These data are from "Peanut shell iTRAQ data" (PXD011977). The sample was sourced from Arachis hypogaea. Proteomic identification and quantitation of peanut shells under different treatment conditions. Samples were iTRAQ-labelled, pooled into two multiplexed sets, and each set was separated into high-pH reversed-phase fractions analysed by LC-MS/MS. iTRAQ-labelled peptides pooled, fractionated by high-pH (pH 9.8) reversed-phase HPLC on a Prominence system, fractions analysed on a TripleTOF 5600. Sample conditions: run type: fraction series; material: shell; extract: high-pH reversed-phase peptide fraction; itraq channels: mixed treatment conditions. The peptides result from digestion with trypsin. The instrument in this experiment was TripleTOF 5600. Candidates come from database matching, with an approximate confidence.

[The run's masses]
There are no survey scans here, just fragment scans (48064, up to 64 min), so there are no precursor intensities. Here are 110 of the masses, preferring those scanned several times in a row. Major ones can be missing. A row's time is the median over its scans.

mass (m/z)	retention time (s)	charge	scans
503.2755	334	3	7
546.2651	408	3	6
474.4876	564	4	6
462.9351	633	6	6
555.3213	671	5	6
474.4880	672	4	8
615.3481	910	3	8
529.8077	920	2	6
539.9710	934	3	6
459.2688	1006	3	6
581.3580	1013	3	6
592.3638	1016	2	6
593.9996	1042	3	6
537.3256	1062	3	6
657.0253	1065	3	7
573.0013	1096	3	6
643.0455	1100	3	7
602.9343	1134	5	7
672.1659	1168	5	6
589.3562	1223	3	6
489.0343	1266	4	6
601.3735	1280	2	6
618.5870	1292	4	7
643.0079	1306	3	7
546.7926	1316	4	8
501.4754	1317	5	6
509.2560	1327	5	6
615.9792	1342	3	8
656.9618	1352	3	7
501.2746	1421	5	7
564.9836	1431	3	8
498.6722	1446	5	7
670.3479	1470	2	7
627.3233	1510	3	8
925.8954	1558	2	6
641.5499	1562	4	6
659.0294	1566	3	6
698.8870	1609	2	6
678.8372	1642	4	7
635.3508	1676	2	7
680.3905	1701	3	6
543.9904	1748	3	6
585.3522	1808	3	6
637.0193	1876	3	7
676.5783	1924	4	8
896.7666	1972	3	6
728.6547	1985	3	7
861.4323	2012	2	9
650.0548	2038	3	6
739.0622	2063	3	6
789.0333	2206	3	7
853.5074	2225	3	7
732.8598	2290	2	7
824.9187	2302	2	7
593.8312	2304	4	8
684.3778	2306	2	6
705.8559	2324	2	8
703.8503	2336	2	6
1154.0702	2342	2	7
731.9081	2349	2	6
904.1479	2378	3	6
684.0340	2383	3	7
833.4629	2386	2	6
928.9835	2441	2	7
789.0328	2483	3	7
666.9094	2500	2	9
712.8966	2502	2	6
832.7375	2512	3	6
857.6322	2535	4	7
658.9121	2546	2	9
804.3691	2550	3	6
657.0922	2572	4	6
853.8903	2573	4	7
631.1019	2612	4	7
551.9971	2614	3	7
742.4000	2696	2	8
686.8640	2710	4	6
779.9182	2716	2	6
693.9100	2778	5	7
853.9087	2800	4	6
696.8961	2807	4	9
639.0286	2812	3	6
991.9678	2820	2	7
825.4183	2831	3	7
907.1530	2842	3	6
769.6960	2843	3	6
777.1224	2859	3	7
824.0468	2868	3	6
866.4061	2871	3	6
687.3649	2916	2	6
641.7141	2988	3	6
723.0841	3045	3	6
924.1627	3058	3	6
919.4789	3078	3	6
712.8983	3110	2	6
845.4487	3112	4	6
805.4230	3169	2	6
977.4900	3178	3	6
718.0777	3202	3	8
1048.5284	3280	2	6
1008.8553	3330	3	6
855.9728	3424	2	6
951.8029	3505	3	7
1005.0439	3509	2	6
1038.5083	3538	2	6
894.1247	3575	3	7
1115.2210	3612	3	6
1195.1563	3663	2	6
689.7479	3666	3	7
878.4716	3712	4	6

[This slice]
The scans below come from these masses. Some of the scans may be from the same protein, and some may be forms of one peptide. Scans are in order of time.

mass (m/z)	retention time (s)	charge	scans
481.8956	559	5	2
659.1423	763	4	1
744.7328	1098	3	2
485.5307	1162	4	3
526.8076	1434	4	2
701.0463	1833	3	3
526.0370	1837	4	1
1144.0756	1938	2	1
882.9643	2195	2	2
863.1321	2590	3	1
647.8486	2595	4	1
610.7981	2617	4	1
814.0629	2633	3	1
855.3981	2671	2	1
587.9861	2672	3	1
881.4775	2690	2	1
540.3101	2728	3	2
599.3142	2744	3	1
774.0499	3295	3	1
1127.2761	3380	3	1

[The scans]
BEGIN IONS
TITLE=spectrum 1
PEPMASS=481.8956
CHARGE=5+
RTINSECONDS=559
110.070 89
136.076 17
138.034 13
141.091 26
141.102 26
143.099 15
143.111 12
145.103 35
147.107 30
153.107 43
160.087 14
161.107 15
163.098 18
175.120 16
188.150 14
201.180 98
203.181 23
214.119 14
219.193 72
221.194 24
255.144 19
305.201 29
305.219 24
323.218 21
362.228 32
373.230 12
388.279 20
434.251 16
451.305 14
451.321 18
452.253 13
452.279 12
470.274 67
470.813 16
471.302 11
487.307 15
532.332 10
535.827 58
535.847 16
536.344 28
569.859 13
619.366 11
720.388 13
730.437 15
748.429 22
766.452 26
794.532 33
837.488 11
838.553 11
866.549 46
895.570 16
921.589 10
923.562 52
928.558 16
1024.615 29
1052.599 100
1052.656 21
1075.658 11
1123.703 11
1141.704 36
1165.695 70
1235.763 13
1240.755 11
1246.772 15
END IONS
Plausible peptides:
1. [iTRAQ8plex]-GK[iTRAQ8plex]EELVAPAK[iTRAQ8plex]PTPR (very high, 99%)
From: Benzyl alcohol O-benzoyltransferase (Ahy_A08g040543, A0A445BZV8)
Peak identities: 175.120 (y1), 470.274 (y4), 487.307 (y6++), 535.827 (y7++), 1141.704 (y8), 1240.755 (y9), 362.228 (b1), 794.532 (b2), 923.562 (b3), 1052.599 (b4), 1165.695 (b5), 255.144 (y2-NH3), 452.253 (y4-H2O), 1052.656 (y7-H2O), 1123.703 (y8-H2O), 1246.772 (b6-H2O), 895.570 (a3), 1024.615 (a4)

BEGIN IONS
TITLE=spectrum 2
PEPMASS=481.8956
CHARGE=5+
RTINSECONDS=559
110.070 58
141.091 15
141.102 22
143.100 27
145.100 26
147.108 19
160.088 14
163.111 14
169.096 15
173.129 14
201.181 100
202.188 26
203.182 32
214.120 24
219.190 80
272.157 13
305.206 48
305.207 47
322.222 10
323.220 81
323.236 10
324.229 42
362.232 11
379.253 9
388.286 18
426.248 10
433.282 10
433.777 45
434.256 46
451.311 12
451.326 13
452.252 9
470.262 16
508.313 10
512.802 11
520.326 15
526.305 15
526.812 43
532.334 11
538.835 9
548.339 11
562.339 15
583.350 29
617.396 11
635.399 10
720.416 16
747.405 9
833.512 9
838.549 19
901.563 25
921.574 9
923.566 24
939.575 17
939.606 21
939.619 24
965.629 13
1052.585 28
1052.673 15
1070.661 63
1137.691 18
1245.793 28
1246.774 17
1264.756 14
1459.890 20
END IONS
Same precursor as scan 1 and at about the same time. Shared peaks include that scan's b1, b3 and y4.
Plausible peptides:
1. [iTRAQ8plex]-GK[iTRAQ8plex]EELVAPAK[iTRAQ8plex]PTPR (high, 90%)
From: Benzyl alcohol O-benzoyltransferase (Ahy_A08g040543, A0A445BZV8)
Peak identities: 470.262 (y4), 1070.661 (y7), 362.232 (b1), 923.566 (b3), 526.812 (b4++), 583.350 (b5++), 1264.756 (b6), 452.252 (y4-H2O), 562.339 (y8-H2O++), 1246.774 (b6-H2O)

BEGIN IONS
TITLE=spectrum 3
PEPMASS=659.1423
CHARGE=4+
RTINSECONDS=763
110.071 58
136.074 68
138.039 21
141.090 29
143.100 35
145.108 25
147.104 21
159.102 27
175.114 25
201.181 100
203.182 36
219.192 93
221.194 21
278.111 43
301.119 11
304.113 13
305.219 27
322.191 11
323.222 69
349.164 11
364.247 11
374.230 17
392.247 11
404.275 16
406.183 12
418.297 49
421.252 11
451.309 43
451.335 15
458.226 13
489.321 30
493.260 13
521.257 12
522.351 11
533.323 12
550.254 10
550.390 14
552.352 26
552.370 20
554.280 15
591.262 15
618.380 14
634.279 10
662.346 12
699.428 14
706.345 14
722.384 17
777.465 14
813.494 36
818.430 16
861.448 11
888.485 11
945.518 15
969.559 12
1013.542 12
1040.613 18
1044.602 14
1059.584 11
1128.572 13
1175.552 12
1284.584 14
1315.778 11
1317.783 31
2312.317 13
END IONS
Plausible peptides: not identified

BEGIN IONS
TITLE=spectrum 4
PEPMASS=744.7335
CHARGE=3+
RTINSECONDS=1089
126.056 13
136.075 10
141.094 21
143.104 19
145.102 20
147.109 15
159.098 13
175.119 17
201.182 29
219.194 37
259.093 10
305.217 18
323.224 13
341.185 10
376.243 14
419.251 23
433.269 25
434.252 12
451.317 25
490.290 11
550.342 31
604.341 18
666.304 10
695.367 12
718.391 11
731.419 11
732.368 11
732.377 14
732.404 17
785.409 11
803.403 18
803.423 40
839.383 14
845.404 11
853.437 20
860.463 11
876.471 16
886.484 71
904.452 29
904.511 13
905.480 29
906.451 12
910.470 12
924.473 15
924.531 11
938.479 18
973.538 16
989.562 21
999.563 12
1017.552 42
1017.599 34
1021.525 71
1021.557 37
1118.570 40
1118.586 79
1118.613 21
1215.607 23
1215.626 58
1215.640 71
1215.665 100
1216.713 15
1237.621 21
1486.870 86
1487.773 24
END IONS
Plausible peptides:
1. [iTRAQ8plex]-QGNQATIPPPATSDYIVR (very high, 99%)
From: Protein transport protein-like (DS421_19g670840, A0A6B9VGY8)
Peak identities: 175.119 (y1), 550.342 (y4), 853.437 (y7), 924.473 (y8), 1021.525 (y9), 1118.586 (y10), 1215.640 (y11), 433.269 (b1), 490.290 (b2), 604.341 (b3), 732.404 (b4), 803.423 (b5), 1017.552 (b7), 906.451 (y8-H2O), 785.409 (b5-H2O), 886.484 (b6-H2O), 999.563 (b7-H2O), 989.562 (a7), 136.075 (Y immonium)

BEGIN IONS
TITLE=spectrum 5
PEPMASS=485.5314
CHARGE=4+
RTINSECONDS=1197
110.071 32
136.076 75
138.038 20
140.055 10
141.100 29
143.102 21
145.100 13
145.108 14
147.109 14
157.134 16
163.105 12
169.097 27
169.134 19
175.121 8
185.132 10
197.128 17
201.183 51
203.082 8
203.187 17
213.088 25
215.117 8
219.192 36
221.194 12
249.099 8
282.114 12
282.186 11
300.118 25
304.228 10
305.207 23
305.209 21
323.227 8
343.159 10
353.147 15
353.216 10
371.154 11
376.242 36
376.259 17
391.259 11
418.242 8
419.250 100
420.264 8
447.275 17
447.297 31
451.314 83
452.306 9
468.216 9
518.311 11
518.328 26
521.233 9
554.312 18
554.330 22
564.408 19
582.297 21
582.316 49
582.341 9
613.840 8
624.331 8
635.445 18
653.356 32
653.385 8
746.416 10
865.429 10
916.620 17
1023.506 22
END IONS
Plausible peptides:
1. [iTRAQ8plex]-NYAPDSAPALAIK[iTRAQ8plex] (very high, 99%)
From: Photosystem I reaction center subunit III (Ahy_A04g020893, A0A445DIV4)
Peak identities: 451.314 (y1), 564.408 (y2), 635.445 (y3), 916.620 (y6), 419.250 (b1), 582.316 (b2), 653.356 (b3), 865.429 (b5), 1023.506 (b7), 391.259 (a1), 554.330 (a2), 300.118 (int. PDS), 353.216 (int. APAL), 371.154 (int. APDS), 136.076 (Y immonium)

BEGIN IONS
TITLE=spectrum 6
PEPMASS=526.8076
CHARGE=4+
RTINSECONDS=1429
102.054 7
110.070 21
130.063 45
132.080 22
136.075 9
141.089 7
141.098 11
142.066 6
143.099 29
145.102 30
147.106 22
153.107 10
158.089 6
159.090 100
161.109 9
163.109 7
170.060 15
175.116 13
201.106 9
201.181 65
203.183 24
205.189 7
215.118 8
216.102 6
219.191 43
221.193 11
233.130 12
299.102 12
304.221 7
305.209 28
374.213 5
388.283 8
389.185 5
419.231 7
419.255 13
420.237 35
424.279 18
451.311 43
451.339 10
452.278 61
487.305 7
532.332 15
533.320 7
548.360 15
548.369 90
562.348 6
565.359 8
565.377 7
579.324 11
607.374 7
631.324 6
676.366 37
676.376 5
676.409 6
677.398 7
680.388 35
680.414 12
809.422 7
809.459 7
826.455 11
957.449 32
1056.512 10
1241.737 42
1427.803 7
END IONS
Plausible peptides:
1. [iTRAQ8plex]-FLDEK[iTRAQ8plex]WEPK[iTRAQ8plex] (very high, 99%)
From: Protein argonaute (Ahy_A04g021608, A0A445DKV8)
Peak identities: 451.311 (y1), 548.369 (y2), 677.398 (y3), 452.278 (b1), 565.359 (b2), 680.388 (b3), 809.422 (b4), 1241.737 (b5), 1427.803 (b6), 424.279 (a1), 102.054 (E immonium), 159.090 (W immonium), 305.209 (tag ion)

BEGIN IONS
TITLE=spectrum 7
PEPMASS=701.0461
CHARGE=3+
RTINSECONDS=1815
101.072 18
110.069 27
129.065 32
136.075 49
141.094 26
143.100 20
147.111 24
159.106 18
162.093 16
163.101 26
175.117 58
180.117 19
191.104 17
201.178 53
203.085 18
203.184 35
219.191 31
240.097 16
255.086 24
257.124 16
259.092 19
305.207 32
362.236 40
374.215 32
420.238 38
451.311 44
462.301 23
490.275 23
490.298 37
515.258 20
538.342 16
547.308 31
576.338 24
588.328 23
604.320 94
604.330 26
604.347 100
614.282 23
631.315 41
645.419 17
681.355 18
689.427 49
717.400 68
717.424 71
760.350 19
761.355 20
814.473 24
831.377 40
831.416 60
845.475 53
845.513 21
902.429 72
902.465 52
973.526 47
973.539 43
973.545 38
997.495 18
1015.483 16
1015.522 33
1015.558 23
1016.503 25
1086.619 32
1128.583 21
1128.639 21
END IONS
Plausible peptides:
1. [iTRAQ8plex]-GQGGIQQLLAAEQEAQR (very high, 99%)
From: V-type proton ATPase subunit G (Ahy_A02g005487, A0A445E6W3)
Peak identities: 175.117 (y1), 374.215 (y3), 631.315 (y5), 760.350 (y6), 902.429 (y8), 1015.522 (y9), 1128.583 (y10), 362.236 (b1), 490.298 (b2), 547.308 (b3), 604.330 (b4), 717.424 (b5), 845.475 (b6), 973.539 (b7), 1086.619 (b8), 614.282 (y5-NH3), 997.495 (y9-H2O), 462.301 (a2), 576.338 (a4), 689.427 (a5), 101.072 (Q immonium)

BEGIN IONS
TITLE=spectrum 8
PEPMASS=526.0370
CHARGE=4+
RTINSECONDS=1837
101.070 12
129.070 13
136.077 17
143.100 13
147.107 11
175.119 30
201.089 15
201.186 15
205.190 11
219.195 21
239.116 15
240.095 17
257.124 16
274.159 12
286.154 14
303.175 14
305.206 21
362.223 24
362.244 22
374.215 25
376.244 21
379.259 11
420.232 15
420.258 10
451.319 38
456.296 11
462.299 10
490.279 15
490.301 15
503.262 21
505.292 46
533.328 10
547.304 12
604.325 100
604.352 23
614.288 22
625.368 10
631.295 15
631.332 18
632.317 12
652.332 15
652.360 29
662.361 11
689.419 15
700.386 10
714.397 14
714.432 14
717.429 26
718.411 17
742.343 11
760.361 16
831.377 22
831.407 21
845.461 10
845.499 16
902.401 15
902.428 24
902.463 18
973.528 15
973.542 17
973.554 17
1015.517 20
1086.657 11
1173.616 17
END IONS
Same neutral mass as scan 7, in a different charge state and at about the same time. The peaks in common include that scan's b4, b5, b7, y1, y3, y6, y8 and y9.
Plausible peptides:
1. [iTRAQ8plex]-GQGGIQQLLAAEQEAQR (very high, 99%)
From: V-type proton ATPase subunit G (Ahy_A02g005487, A0A445E6W3)
Peak identities: 175.119 (y1), 303.175 (y2), 374.215 (y3), 503.262 (y4), 760.361 (y6), 831.407 (y7), 902.428 (y8), 1015.517 (y9), 490.301 (b2), 547.304 (b3), 604.325 (b4), 717.429 (b5), 973.542 (b7), 286.154 (y2-NH3), 614.288 (y5-NH3), 742.343 (y6-H2O), 700.386 (b5-NH3), 462.299 (a2), 101.070 (Q immonium)

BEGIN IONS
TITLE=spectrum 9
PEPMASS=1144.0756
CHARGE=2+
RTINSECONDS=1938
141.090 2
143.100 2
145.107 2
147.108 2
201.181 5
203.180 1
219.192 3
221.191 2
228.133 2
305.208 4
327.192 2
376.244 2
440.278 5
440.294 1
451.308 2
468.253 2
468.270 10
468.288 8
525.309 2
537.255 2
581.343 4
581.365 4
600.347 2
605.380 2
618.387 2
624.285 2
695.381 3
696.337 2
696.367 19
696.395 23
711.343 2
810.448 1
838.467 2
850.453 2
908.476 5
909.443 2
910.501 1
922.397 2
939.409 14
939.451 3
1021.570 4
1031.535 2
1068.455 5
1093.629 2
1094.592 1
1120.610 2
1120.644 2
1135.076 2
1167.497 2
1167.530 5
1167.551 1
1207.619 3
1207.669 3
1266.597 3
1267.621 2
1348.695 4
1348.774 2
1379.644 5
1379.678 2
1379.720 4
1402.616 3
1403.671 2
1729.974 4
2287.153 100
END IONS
Plausible peptides:
1. [iTRAQ8plex]-YIDPDLVVEPMSSTSSSR (very high, 99%)
From: Transmembrane protein 33 homolog (Ahy_Scaffold8g108454, A0A444WP01)
Peak identities: 537.255 (y5), 624.285 (y6), 939.409 (y9), 1068.455 (y10), 1167.530 (y11), 1266.597 (y12), 1379.678 (y13), 468.270 (b1), 581.365 (b2), 696.395 (b3), 908.476 (b5), 1021.570 (b6), 1120.610 (b7), 922.397 (y9-NH3), 440.278 (a1), 1135.076 (p-H2O++)

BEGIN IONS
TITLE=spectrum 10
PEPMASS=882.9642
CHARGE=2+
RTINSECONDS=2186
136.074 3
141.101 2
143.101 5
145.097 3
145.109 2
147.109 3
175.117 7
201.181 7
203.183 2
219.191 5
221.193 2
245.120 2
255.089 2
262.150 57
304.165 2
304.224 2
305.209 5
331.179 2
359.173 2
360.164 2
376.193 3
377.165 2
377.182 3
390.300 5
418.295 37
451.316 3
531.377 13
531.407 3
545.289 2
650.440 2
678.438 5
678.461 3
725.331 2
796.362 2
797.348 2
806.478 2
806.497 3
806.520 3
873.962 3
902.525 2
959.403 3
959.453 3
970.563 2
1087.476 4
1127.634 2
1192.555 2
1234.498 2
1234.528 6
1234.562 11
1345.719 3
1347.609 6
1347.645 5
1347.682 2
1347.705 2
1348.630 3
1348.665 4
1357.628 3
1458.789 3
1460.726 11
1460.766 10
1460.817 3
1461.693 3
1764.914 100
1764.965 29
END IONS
Plausible peptides:
1. [iTRAQ8plex]-LIFQYASFNN[Deamidated]SR (high, 90%)
2. [iTRAQ8plex]-LIFQYASFN[Deamidated]NSR (very low, 10%)
The site of the modification is ambiguous.
From: Photosystem II protein D1 (psbA, A0A191UJ53)
Peak identities for the first candidate: 175.117 (y1), 262.150 (y2), 377.182 (y3), 725.331 (y6), 796.362 (y7), 959.403 (y8), 1087.476 (y9), 1234.562 (y10), 1347.645 (y11), 418.295 (b1), 531.377 (b2), 678.438 (b3), 806.497 (b4), 1127.634 (b7), 245.120 (y2-NH3), 359.173 (y3-H2O), 390.300 (a1), 873.962 (p-H2O++), 1764.914 (p), 136.074 (Y immonium), 305.209 (tag ion)

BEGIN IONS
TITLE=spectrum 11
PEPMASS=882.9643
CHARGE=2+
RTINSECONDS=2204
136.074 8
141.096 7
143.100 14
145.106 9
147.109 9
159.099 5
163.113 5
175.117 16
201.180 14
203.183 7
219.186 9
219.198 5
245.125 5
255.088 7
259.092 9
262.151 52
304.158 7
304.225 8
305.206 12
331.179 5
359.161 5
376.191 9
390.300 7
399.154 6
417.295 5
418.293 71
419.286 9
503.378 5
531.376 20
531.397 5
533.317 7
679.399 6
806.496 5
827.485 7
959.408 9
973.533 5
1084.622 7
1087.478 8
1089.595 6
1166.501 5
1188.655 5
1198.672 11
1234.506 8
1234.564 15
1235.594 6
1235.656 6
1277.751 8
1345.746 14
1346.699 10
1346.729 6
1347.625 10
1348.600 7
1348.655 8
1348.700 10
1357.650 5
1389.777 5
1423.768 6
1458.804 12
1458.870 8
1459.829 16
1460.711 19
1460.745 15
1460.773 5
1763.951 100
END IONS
The same precursor as scan 10 and at about the same time. A modification may sit on another residue here, which would move the fragments between the two sites. Recurring here: scan 10's b2, b4, y1, y2, y8, y9, y10 and y11.
Plausible peptides:
1. [iTRAQ8plex]-LIFQYASFN[Deamidated]NSR (moderate, 65%)
2. [iTRAQ8plex]-LIFQYASFNN[Deamidated]SR (very low, 25%)
The site of the modification is ambiguous.
From: Photosystem II protein D1 (psbA, A0A191UJ53)
Peak identities for the first candidate: 175.117 (y1), 262.151 (y2), 376.191 (y3), 959.408 (y8), 1087.478 (y9), 1234.564 (y10), 1347.625 (y11), 418.293 (b1), 531.376 (b2), 806.496 (b4), 245.125 (y2-NH3), 359.161 (y3-NH3), 390.300 (a1), 503.378 (a2), 136.074 (Y immonium)

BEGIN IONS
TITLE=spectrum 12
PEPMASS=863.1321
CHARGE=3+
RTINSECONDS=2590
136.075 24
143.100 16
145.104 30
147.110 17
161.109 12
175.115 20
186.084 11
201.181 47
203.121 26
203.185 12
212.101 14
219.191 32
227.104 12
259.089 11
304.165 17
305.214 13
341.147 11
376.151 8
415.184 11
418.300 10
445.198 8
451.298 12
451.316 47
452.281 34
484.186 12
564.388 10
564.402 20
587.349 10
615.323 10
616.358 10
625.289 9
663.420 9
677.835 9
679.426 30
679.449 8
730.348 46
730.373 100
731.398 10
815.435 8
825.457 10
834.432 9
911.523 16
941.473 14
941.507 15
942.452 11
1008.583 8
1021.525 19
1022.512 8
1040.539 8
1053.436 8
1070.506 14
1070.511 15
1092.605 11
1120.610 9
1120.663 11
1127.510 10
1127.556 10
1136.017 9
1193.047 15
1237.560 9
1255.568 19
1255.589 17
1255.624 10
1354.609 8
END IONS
Plausible peptides:
1. [iTRAQ8plex]-FYDPNEGQVLLDNVDIK[iTRAQ8plex] (very high, 99%)
From: ABC transporter B family member (Ahy_A10g047691, A0A445B394)
Peak identities: 451.316 (y1), 564.402 (y2), 679.426 (y3), 1120.663 (y7), 452.281 (b1), 730.373 (b3), 941.473 (b5), 1070.511 (b6), 1255.589 (b8), 1237.560 (b8-H2O), 587.349 (a2), 341.147 (int. PNE), 376.151 (int. YDP), 136.075 (Y immonium), 305.214 (tag ion)

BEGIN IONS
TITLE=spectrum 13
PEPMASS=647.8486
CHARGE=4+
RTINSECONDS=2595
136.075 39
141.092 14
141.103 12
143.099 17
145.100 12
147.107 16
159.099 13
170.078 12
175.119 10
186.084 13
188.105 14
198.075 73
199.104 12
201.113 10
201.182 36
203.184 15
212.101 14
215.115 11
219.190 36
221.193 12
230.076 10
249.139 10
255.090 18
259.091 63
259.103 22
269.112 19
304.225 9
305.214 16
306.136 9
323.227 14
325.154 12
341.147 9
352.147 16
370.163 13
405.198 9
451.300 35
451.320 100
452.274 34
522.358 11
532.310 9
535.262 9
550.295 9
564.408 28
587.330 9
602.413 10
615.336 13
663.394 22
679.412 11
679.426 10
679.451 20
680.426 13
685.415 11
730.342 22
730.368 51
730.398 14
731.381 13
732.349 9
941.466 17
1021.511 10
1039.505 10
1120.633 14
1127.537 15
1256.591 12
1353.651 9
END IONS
Plausible peptides:
1. [iTRAQ8plex]-FYDPNEGQVLLDNVDIK[iTRAQ8plex] selected as M+1 (moderate, 80%)
2. [iTRAQ8plex]-FYDPNEGQVLLDN[Deamidated]VDIK[iTRAQ8plex] (very low, 10%)
3. [iTRAQ8plex]-FYDPNEGQ[Deamidated]VLLDNVDIK[iTRAQ8plex] (very low, 10%)
The extra dalton could be deamidation or an isotope peak.
From: ABC transporter B family member (Ahy_A10g047691, A0A445B394)
Peak identities for the first candidate: 451.320 (y1), 564.408 (y2), 679.426 (y3), 1120.633 (y7), 452.274 (b1), 615.336 (b2), 730.368 (b3), 941.466 (b5), 1127.537 (b7), 136.075 (Y immonium), 305.214 (tag ion), 680.426 (y3 isotope)

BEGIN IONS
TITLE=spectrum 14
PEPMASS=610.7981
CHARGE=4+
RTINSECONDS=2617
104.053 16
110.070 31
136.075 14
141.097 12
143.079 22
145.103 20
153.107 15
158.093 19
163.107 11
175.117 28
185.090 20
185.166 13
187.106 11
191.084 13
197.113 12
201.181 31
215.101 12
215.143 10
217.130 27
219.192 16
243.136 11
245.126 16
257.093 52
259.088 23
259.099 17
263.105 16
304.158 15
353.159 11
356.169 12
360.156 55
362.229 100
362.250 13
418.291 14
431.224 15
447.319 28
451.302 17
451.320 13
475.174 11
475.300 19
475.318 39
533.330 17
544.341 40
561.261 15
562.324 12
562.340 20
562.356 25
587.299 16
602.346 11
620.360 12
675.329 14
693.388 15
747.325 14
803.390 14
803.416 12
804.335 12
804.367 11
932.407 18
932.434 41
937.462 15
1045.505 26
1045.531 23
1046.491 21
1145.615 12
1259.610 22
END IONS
Plausible peptides:
1. [iTRAQ8plex]-GISMEDPFDVIEESHQFR (very high, 99%)
From: Protein argonaute (Ahy_A04g021608, A0A445DKV8)
Peak identities: 175.117 (y1), 587.299 (y4), 803.390 (y6), 932.434 (y7), 1045.505 (y8), 1259.610 (y10), 362.229 (b1), 475.318 (b2), 562.356 (b3), 693.388 (b4), 937.462 (b6), 158.093 (y1-NH3), 544.341 (b3-H2O), 447.319 (a2), 353.159 (int. SHQ), 360.156 (int. DPF), 104.053 (M immonium), 110.070 (H immonium)

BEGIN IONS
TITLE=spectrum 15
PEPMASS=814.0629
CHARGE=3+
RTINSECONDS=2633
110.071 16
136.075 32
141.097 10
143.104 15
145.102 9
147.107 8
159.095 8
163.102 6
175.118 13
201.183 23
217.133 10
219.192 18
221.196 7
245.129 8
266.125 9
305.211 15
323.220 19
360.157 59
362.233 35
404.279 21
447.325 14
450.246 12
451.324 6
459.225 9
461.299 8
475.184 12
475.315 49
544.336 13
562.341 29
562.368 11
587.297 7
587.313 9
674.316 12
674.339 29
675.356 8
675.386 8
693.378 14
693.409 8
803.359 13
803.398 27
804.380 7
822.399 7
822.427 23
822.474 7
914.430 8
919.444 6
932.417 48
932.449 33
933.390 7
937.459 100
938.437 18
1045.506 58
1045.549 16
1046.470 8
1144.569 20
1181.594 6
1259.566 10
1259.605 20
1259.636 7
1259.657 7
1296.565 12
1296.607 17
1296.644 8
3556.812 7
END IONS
Same neutral mass as scan 14, at another charge and at about the same time. Shared peaks include scan 14's b2, b4, b6, y1, y4, y7, y8 and y10.
Plausible peptides:
1. [iTRAQ8plex]-GISMEDPFDVIEESHQFR (very high, 99%)
From: Protein argonaute (Ahy_A04g021608, A0A445DKV8)
Peak identities: 175.118 (y1), 450.246 (y3), 587.313 (y4), 674.339 (y5), 932.417 (y7), 1045.506 (y8), 1144.569 (y9), 1259.605 (y10), 362.233 (b1), 475.315 (b2), 562.341 (b3), 693.378 (b4), 822.427 (b5), 937.459 (b6), 1181.594 (b8), 1296.607 (b9), 544.336 (b3-H2O), 675.386 (b4-H2O), 919.444 (b6-H2O), 447.325 (a2), 217.133 (int. PF-CO), 245.129 (int. PF), 266.125 (int. HQ), 360.157 (int. DPF), 459.225 (int. PFDV), 475.184 (int. DPFD), 110.071 (H immonium), 305.211 (tag ion)

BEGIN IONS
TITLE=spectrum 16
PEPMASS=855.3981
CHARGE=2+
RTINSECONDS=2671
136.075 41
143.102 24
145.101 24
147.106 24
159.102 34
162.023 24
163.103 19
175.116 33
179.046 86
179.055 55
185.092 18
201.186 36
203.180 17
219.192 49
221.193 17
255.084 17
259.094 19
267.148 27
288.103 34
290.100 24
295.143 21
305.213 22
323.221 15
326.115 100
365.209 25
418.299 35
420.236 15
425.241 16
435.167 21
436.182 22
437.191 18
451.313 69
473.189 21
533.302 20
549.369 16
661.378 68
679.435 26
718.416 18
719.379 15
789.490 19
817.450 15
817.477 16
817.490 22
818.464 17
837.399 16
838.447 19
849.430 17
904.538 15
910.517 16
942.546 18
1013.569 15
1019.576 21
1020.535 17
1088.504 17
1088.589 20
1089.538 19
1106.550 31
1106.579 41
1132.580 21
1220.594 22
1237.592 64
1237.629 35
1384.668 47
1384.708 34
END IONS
Plausible peptides:
1. [iTRAQ8plex]-LQDGVSDSMFFC[Carbamidomethyl] (very high, 99%)
From: Protein argonaute (Ahy_A04g021608, A0A445DKV8)
Peak identities: 179.046 (y1), 326.115 (y2), 473.189 (y3), 418.299 (b1), 661.378 (b3), 718.416 (b4), 817.477 (b5), 1106.550 (b8), 1237.592 (b9), 1384.668 (b10), 1089.538 (b8-NH3), 1220.594 (b9-NH3), 290.100 (int. SDS), 305.213 (tag ion)

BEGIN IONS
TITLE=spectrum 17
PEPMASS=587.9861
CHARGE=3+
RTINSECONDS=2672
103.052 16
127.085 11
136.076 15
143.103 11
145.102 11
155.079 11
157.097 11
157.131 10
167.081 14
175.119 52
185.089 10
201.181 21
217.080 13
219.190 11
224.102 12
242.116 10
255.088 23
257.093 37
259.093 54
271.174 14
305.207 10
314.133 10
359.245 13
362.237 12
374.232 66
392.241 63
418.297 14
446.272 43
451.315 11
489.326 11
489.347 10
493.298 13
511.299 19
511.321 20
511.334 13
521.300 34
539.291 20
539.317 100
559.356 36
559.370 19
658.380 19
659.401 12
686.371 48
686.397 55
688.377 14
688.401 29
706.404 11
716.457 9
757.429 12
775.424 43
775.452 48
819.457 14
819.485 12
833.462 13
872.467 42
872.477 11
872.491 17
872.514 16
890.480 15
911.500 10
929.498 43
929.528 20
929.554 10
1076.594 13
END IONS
Plausible peptides:
1. [iTRAQ8plex]-SFFFGPSELSAIR (very high, 99%)
From: a variant or close relative of Benzyl alcohol O-benzoyltransferase (Ahy_A08g040543, A0A445BZV8)
Peak identities: 175.119 (y1), 359.245 (y3), 446.272 (y4), 559.356 (y5), 688.401 (y6), 775.424 (y7), 872.477 (y8), 929.498 (y9), 1076.594 (y10), 392.241 (b1), 539.317 (b2), 686.371 (b3), 833.462 (b4), 890.480 (b5), 271.174 (y2-NH3), 757.429 (y7-H2O), 911.500 (y9-H2O), 521.300 (b2-H2O), 872.467 (b5-H2O), 511.321 (a2), 658.380 (a3), 217.080 (int. SE), 314.133 (int. PSE)

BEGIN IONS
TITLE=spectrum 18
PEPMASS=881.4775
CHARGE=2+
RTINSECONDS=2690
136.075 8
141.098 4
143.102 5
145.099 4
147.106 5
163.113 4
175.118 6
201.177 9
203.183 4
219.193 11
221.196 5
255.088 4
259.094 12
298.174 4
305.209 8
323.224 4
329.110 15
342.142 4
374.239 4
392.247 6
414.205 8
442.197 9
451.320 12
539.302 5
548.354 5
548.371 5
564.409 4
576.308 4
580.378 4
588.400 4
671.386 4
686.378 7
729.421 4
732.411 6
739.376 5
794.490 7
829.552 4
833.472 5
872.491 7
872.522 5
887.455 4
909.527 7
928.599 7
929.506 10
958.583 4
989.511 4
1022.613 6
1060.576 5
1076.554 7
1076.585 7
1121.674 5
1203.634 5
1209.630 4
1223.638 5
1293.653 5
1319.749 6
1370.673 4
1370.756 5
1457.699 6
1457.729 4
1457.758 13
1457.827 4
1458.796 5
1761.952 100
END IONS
Same neutral mass as scan 17, in a different charge state and at about the same time. Recurring here: that scan's b1, b3, y1, y8, y9 and y10.
Plausible peptides:
1. [iTRAQ8plex]-SFFFGPSELSAIR (high, 90%)
From: a variant or close relative of Benzyl alcohol O-benzoyltransferase (Ahy_A08g040543, A0A445BZV8)
Peak identities: 175.118 (y1), 872.491 (y8), 929.506 (y9), 1076.585 (y10), 1223.638 (y11), 392.247 (b1), 539.302 (b2), 686.378 (b3), 1761.952 (p)

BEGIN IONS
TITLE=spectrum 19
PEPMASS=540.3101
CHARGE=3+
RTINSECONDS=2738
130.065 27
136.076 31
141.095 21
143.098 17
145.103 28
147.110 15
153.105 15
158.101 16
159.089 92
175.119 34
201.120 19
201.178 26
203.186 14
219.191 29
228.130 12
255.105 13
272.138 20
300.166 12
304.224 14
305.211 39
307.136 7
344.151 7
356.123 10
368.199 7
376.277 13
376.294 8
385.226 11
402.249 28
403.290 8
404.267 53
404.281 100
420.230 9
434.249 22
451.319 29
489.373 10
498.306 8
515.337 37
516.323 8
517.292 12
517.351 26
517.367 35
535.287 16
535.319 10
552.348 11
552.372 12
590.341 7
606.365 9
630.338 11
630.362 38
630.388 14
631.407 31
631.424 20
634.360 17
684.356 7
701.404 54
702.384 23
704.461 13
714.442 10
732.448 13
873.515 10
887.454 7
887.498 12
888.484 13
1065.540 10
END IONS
Plausible peptides:
1. [iTRAQ8plex]-VINTWADIINR (very high, 99%)
From: Photosystem II protein D1 (psbA, A0A191UJ53)
Peak identities: 175.119 (y1), 402.249 (y3), 515.337 (y4), 630.362 (y5), 701.404 (y6), 404.281 (b1), 517.367 (b2), 631.407 (b3), 732.448 (b4), 272.138 (y2-NH3), 385.226 (y3-NH3), 498.306 (y4-NH3), 684.356 (y6-NH3), 714.442 (b4-H2O), 489.373 (a2), 704.461 (a4), 305.211 (tag ion)

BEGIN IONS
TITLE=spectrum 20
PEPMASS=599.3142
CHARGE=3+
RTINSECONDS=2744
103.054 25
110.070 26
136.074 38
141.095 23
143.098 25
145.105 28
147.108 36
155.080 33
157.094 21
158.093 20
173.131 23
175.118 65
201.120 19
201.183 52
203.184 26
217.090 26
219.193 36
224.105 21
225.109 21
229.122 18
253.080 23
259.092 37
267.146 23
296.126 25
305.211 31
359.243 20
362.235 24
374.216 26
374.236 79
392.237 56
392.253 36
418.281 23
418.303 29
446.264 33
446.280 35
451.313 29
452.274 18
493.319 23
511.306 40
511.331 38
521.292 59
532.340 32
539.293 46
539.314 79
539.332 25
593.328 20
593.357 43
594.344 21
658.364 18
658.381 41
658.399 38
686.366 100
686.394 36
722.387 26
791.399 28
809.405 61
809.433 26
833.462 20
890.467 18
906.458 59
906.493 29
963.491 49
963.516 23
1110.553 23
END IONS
Plausible peptides:
1. [iTRAQ8plex]-SFFFGPSEFSAIR (very high, 99%)
From: Benzyl alcohol O-benzoyltransferase (Ahy_A08g040543, A0A445BZV8)
Peak identities: 175.118 (y1), 359.243 (y3), 446.264 (y4), 722.387 (y6), 809.405 (y7), 906.458 (y8), 963.491 (y9), 1110.553 (y10), 539.314 (b2), 686.394 (b3), 833.462 (b4), 890.467 (b5), 158.093 (y1-NH3), 791.399 (y7-H2O), 658.381 (a3), 305.211 (tag ion)

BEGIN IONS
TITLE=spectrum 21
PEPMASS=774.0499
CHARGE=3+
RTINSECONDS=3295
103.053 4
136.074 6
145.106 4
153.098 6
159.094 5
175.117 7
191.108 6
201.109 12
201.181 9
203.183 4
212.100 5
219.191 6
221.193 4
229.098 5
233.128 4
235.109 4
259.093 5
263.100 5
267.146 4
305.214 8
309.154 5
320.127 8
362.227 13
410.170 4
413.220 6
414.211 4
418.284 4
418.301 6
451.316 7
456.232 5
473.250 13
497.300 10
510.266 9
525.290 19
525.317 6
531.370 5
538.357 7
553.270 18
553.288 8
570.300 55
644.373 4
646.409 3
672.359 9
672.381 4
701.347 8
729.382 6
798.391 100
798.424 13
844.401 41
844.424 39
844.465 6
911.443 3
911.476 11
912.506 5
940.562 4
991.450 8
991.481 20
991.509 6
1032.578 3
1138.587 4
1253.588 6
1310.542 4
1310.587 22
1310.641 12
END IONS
Plausible peptides:
1. [iTRAQ8plex]-GYFGDFFDGVLPMPPNSR (very high, 99%)
From: CBS domain-containing protein (Ahy_B08g089001, A0A444XWI4)
Peak identities: 175.117 (y1), 473.250 (y4), 570.300 (y5), 701.347 (y6), 798.391 (y7), 911.476 (y8), 362.227 (b1), 525.290 (b2), 672.359 (b3), 729.382 (b4), 844.424 (b5), 991.481 (b6), 1253.588 (b8), 1310.587 (b9), 553.270 (y5-NH3), 497.300 (a2), 644.373 (a3), 229.098 (int. PM), 235.109 (int. DF-CO), 263.100 (int. DF), 309.154 (int. PPN), 410.170 (int. DFF), 136.074 (Y immonium), 305.214 (tag ion)

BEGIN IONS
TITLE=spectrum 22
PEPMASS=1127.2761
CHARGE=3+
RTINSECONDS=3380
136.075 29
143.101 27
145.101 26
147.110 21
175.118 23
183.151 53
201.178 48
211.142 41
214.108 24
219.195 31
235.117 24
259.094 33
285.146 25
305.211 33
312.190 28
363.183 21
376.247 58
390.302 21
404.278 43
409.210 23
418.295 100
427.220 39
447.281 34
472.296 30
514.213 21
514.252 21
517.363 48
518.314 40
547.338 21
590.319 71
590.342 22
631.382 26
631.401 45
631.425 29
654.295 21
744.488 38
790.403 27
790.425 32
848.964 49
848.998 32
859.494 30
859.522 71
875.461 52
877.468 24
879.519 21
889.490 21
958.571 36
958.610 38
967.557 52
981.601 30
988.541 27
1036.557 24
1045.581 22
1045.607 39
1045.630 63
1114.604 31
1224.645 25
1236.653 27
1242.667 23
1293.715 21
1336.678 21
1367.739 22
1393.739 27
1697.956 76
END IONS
Plausible peptides:
1. [iTRAQ8plex]-AAALLDVSPITDVTGISDAQTFVRPIYAGN (high, 90%)
From: Electron transfer flavoprotein subunit alpha (Ahy_A03g015019, A0A445DZ72)
Peak identities: 790.425 (y7), 889.490 (y8), 1036.557 (y9), 1336.678 (y12), 376.247 (b1), 447.281 (b2), 518.314 (b3), 631.401 (b4), 744.488 (b5), 859.522 (b6), 958.571 (b7), 1045.630 (b8), 312.190 (int. PIT), 427.220 (int. PITD), 136.075 (Y immonium), 305.211 (tag ion)

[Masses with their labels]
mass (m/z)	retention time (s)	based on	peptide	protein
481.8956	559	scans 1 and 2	[iTRAQ8plex]-GK[iTRAQ8plex]EELVAPAK[iTRAQ8plex]PTPR	Benzyl alcohol O-benzoyltransferase (A0A445BZV8)
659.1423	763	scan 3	unknown	-
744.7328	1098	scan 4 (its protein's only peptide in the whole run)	[iTRAQ8plex]-QGNQATIPPPATSDYIVR	Protein transport protein-like (A0A6B9VGY8) (rests on one peptide)
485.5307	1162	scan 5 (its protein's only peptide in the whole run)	[iTRAQ8plex]-NYAPDSAPALAIK[iTRAQ8plex]	Photosystem I reaction center subunit III (A0A445DIV4) (rests on one peptide)
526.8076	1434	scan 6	[iTRAQ8plex]-FLDEK[iTRAQ8plex]WEPK[iTRAQ8plex]	Protein argonaute (A0A445DKV8)
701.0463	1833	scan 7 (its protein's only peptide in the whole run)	[iTRAQ8plex]-GQGGIQQLLAAEQEAQR	V-type proton ATPase subunit G (A0A445E6W3) (rests on one peptide)
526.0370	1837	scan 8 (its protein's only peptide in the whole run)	[iTRAQ8plex]-GQGGIQQLLAAEQEAQR	V-type proton ATPase subunit G (A0A445E6W3) (rests on one peptide)
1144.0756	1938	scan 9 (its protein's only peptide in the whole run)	[iTRAQ8plex]-YIDPDLVVEPMSSTSSSR	Transmembrane protein 33 homolog (A0A444WP01) (rests on one peptide)
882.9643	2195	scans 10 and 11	[iTRAQ8plex]-LIFQYASFNN[Deamidated]SR (site uncertain)	psbA
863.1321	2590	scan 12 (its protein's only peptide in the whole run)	[iTRAQ8plex]-FYDPNEGQVLLDNVDIK[iTRAQ8plex]	ABC transporter B family member (A0A445B394) (rests on one peptide)
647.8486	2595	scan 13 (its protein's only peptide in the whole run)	[iTRAQ8plex]-FYDPNEGQVLLDNVDIK[iTRAQ8plex] selected as M+1 (uncertain)	ABC transporter B family member (A0A445B394) (rests on one peptide)
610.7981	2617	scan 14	[iTRAQ8plex]-GISMEDPFDVIEESHQFR	Protein argonaute (A0A445DKV8)
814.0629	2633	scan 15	[iTRAQ8plex]-GISMEDPFDVIEESHQFR	Protein argonaute (A0A445DKV8)
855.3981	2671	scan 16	[iTRAQ8plex]-LQDGVSDSMFFC[Carbamidomethyl]	Protein argonaute (A0A445DKV8)
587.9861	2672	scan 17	[iTRAQ8plex]-SFFFGPSELSAIR	a variant or close relative of Benzyl alcohol O-benzoyltransferase (A0A445BZV8)
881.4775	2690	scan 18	[iTRAQ8plex]-SFFFGPSELSAIR	a variant or close relative of Benzyl alcohol O-benzoyltransferase (A0A445BZV8)
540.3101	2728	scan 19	[iTRAQ8plex]-VINTWADIINR	psbA
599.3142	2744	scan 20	[iTRAQ8plex]-SFFFGPSEFSAIR	Benzyl alcohol O-benzoyltransferase (A0A445BZV8)
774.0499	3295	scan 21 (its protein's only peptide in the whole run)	[iTRAQ8plex]-GYFGDFFDGVLPMPPNSR	CBS domain-containing protein (A0A444XWI4) (rests on one peptide)
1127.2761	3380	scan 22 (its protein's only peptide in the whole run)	[iTRAQ8plex]-AAALLDVSPITDVTGISDAQTFVRPIYAGN	Electron transfer flavoprotein subunit alpha (A0A445DZ72) (rests on one peptide)

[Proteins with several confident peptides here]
- Scans 1, 2, 17, 18 and 20: 3 peptides of Benzyl alcohol O-benzoyltransferase (Ahy_A08g040543, A0A445BZV8) or of its close relatives.
- Scans 6, 14, 15 and 16: 3 peptides of Protein argonaute (Ahy_A04g021608, A0A445DKV8). These scans cover residues 523-540, 768-776 and 915-926 of its 926 residues.
- Scans 10, 11 and 19: 2 peptides of Photosystem II protein D1 (psbA, A0A191UJ53). These scans cover residues 258-269 and 313-323 of its 353 residues.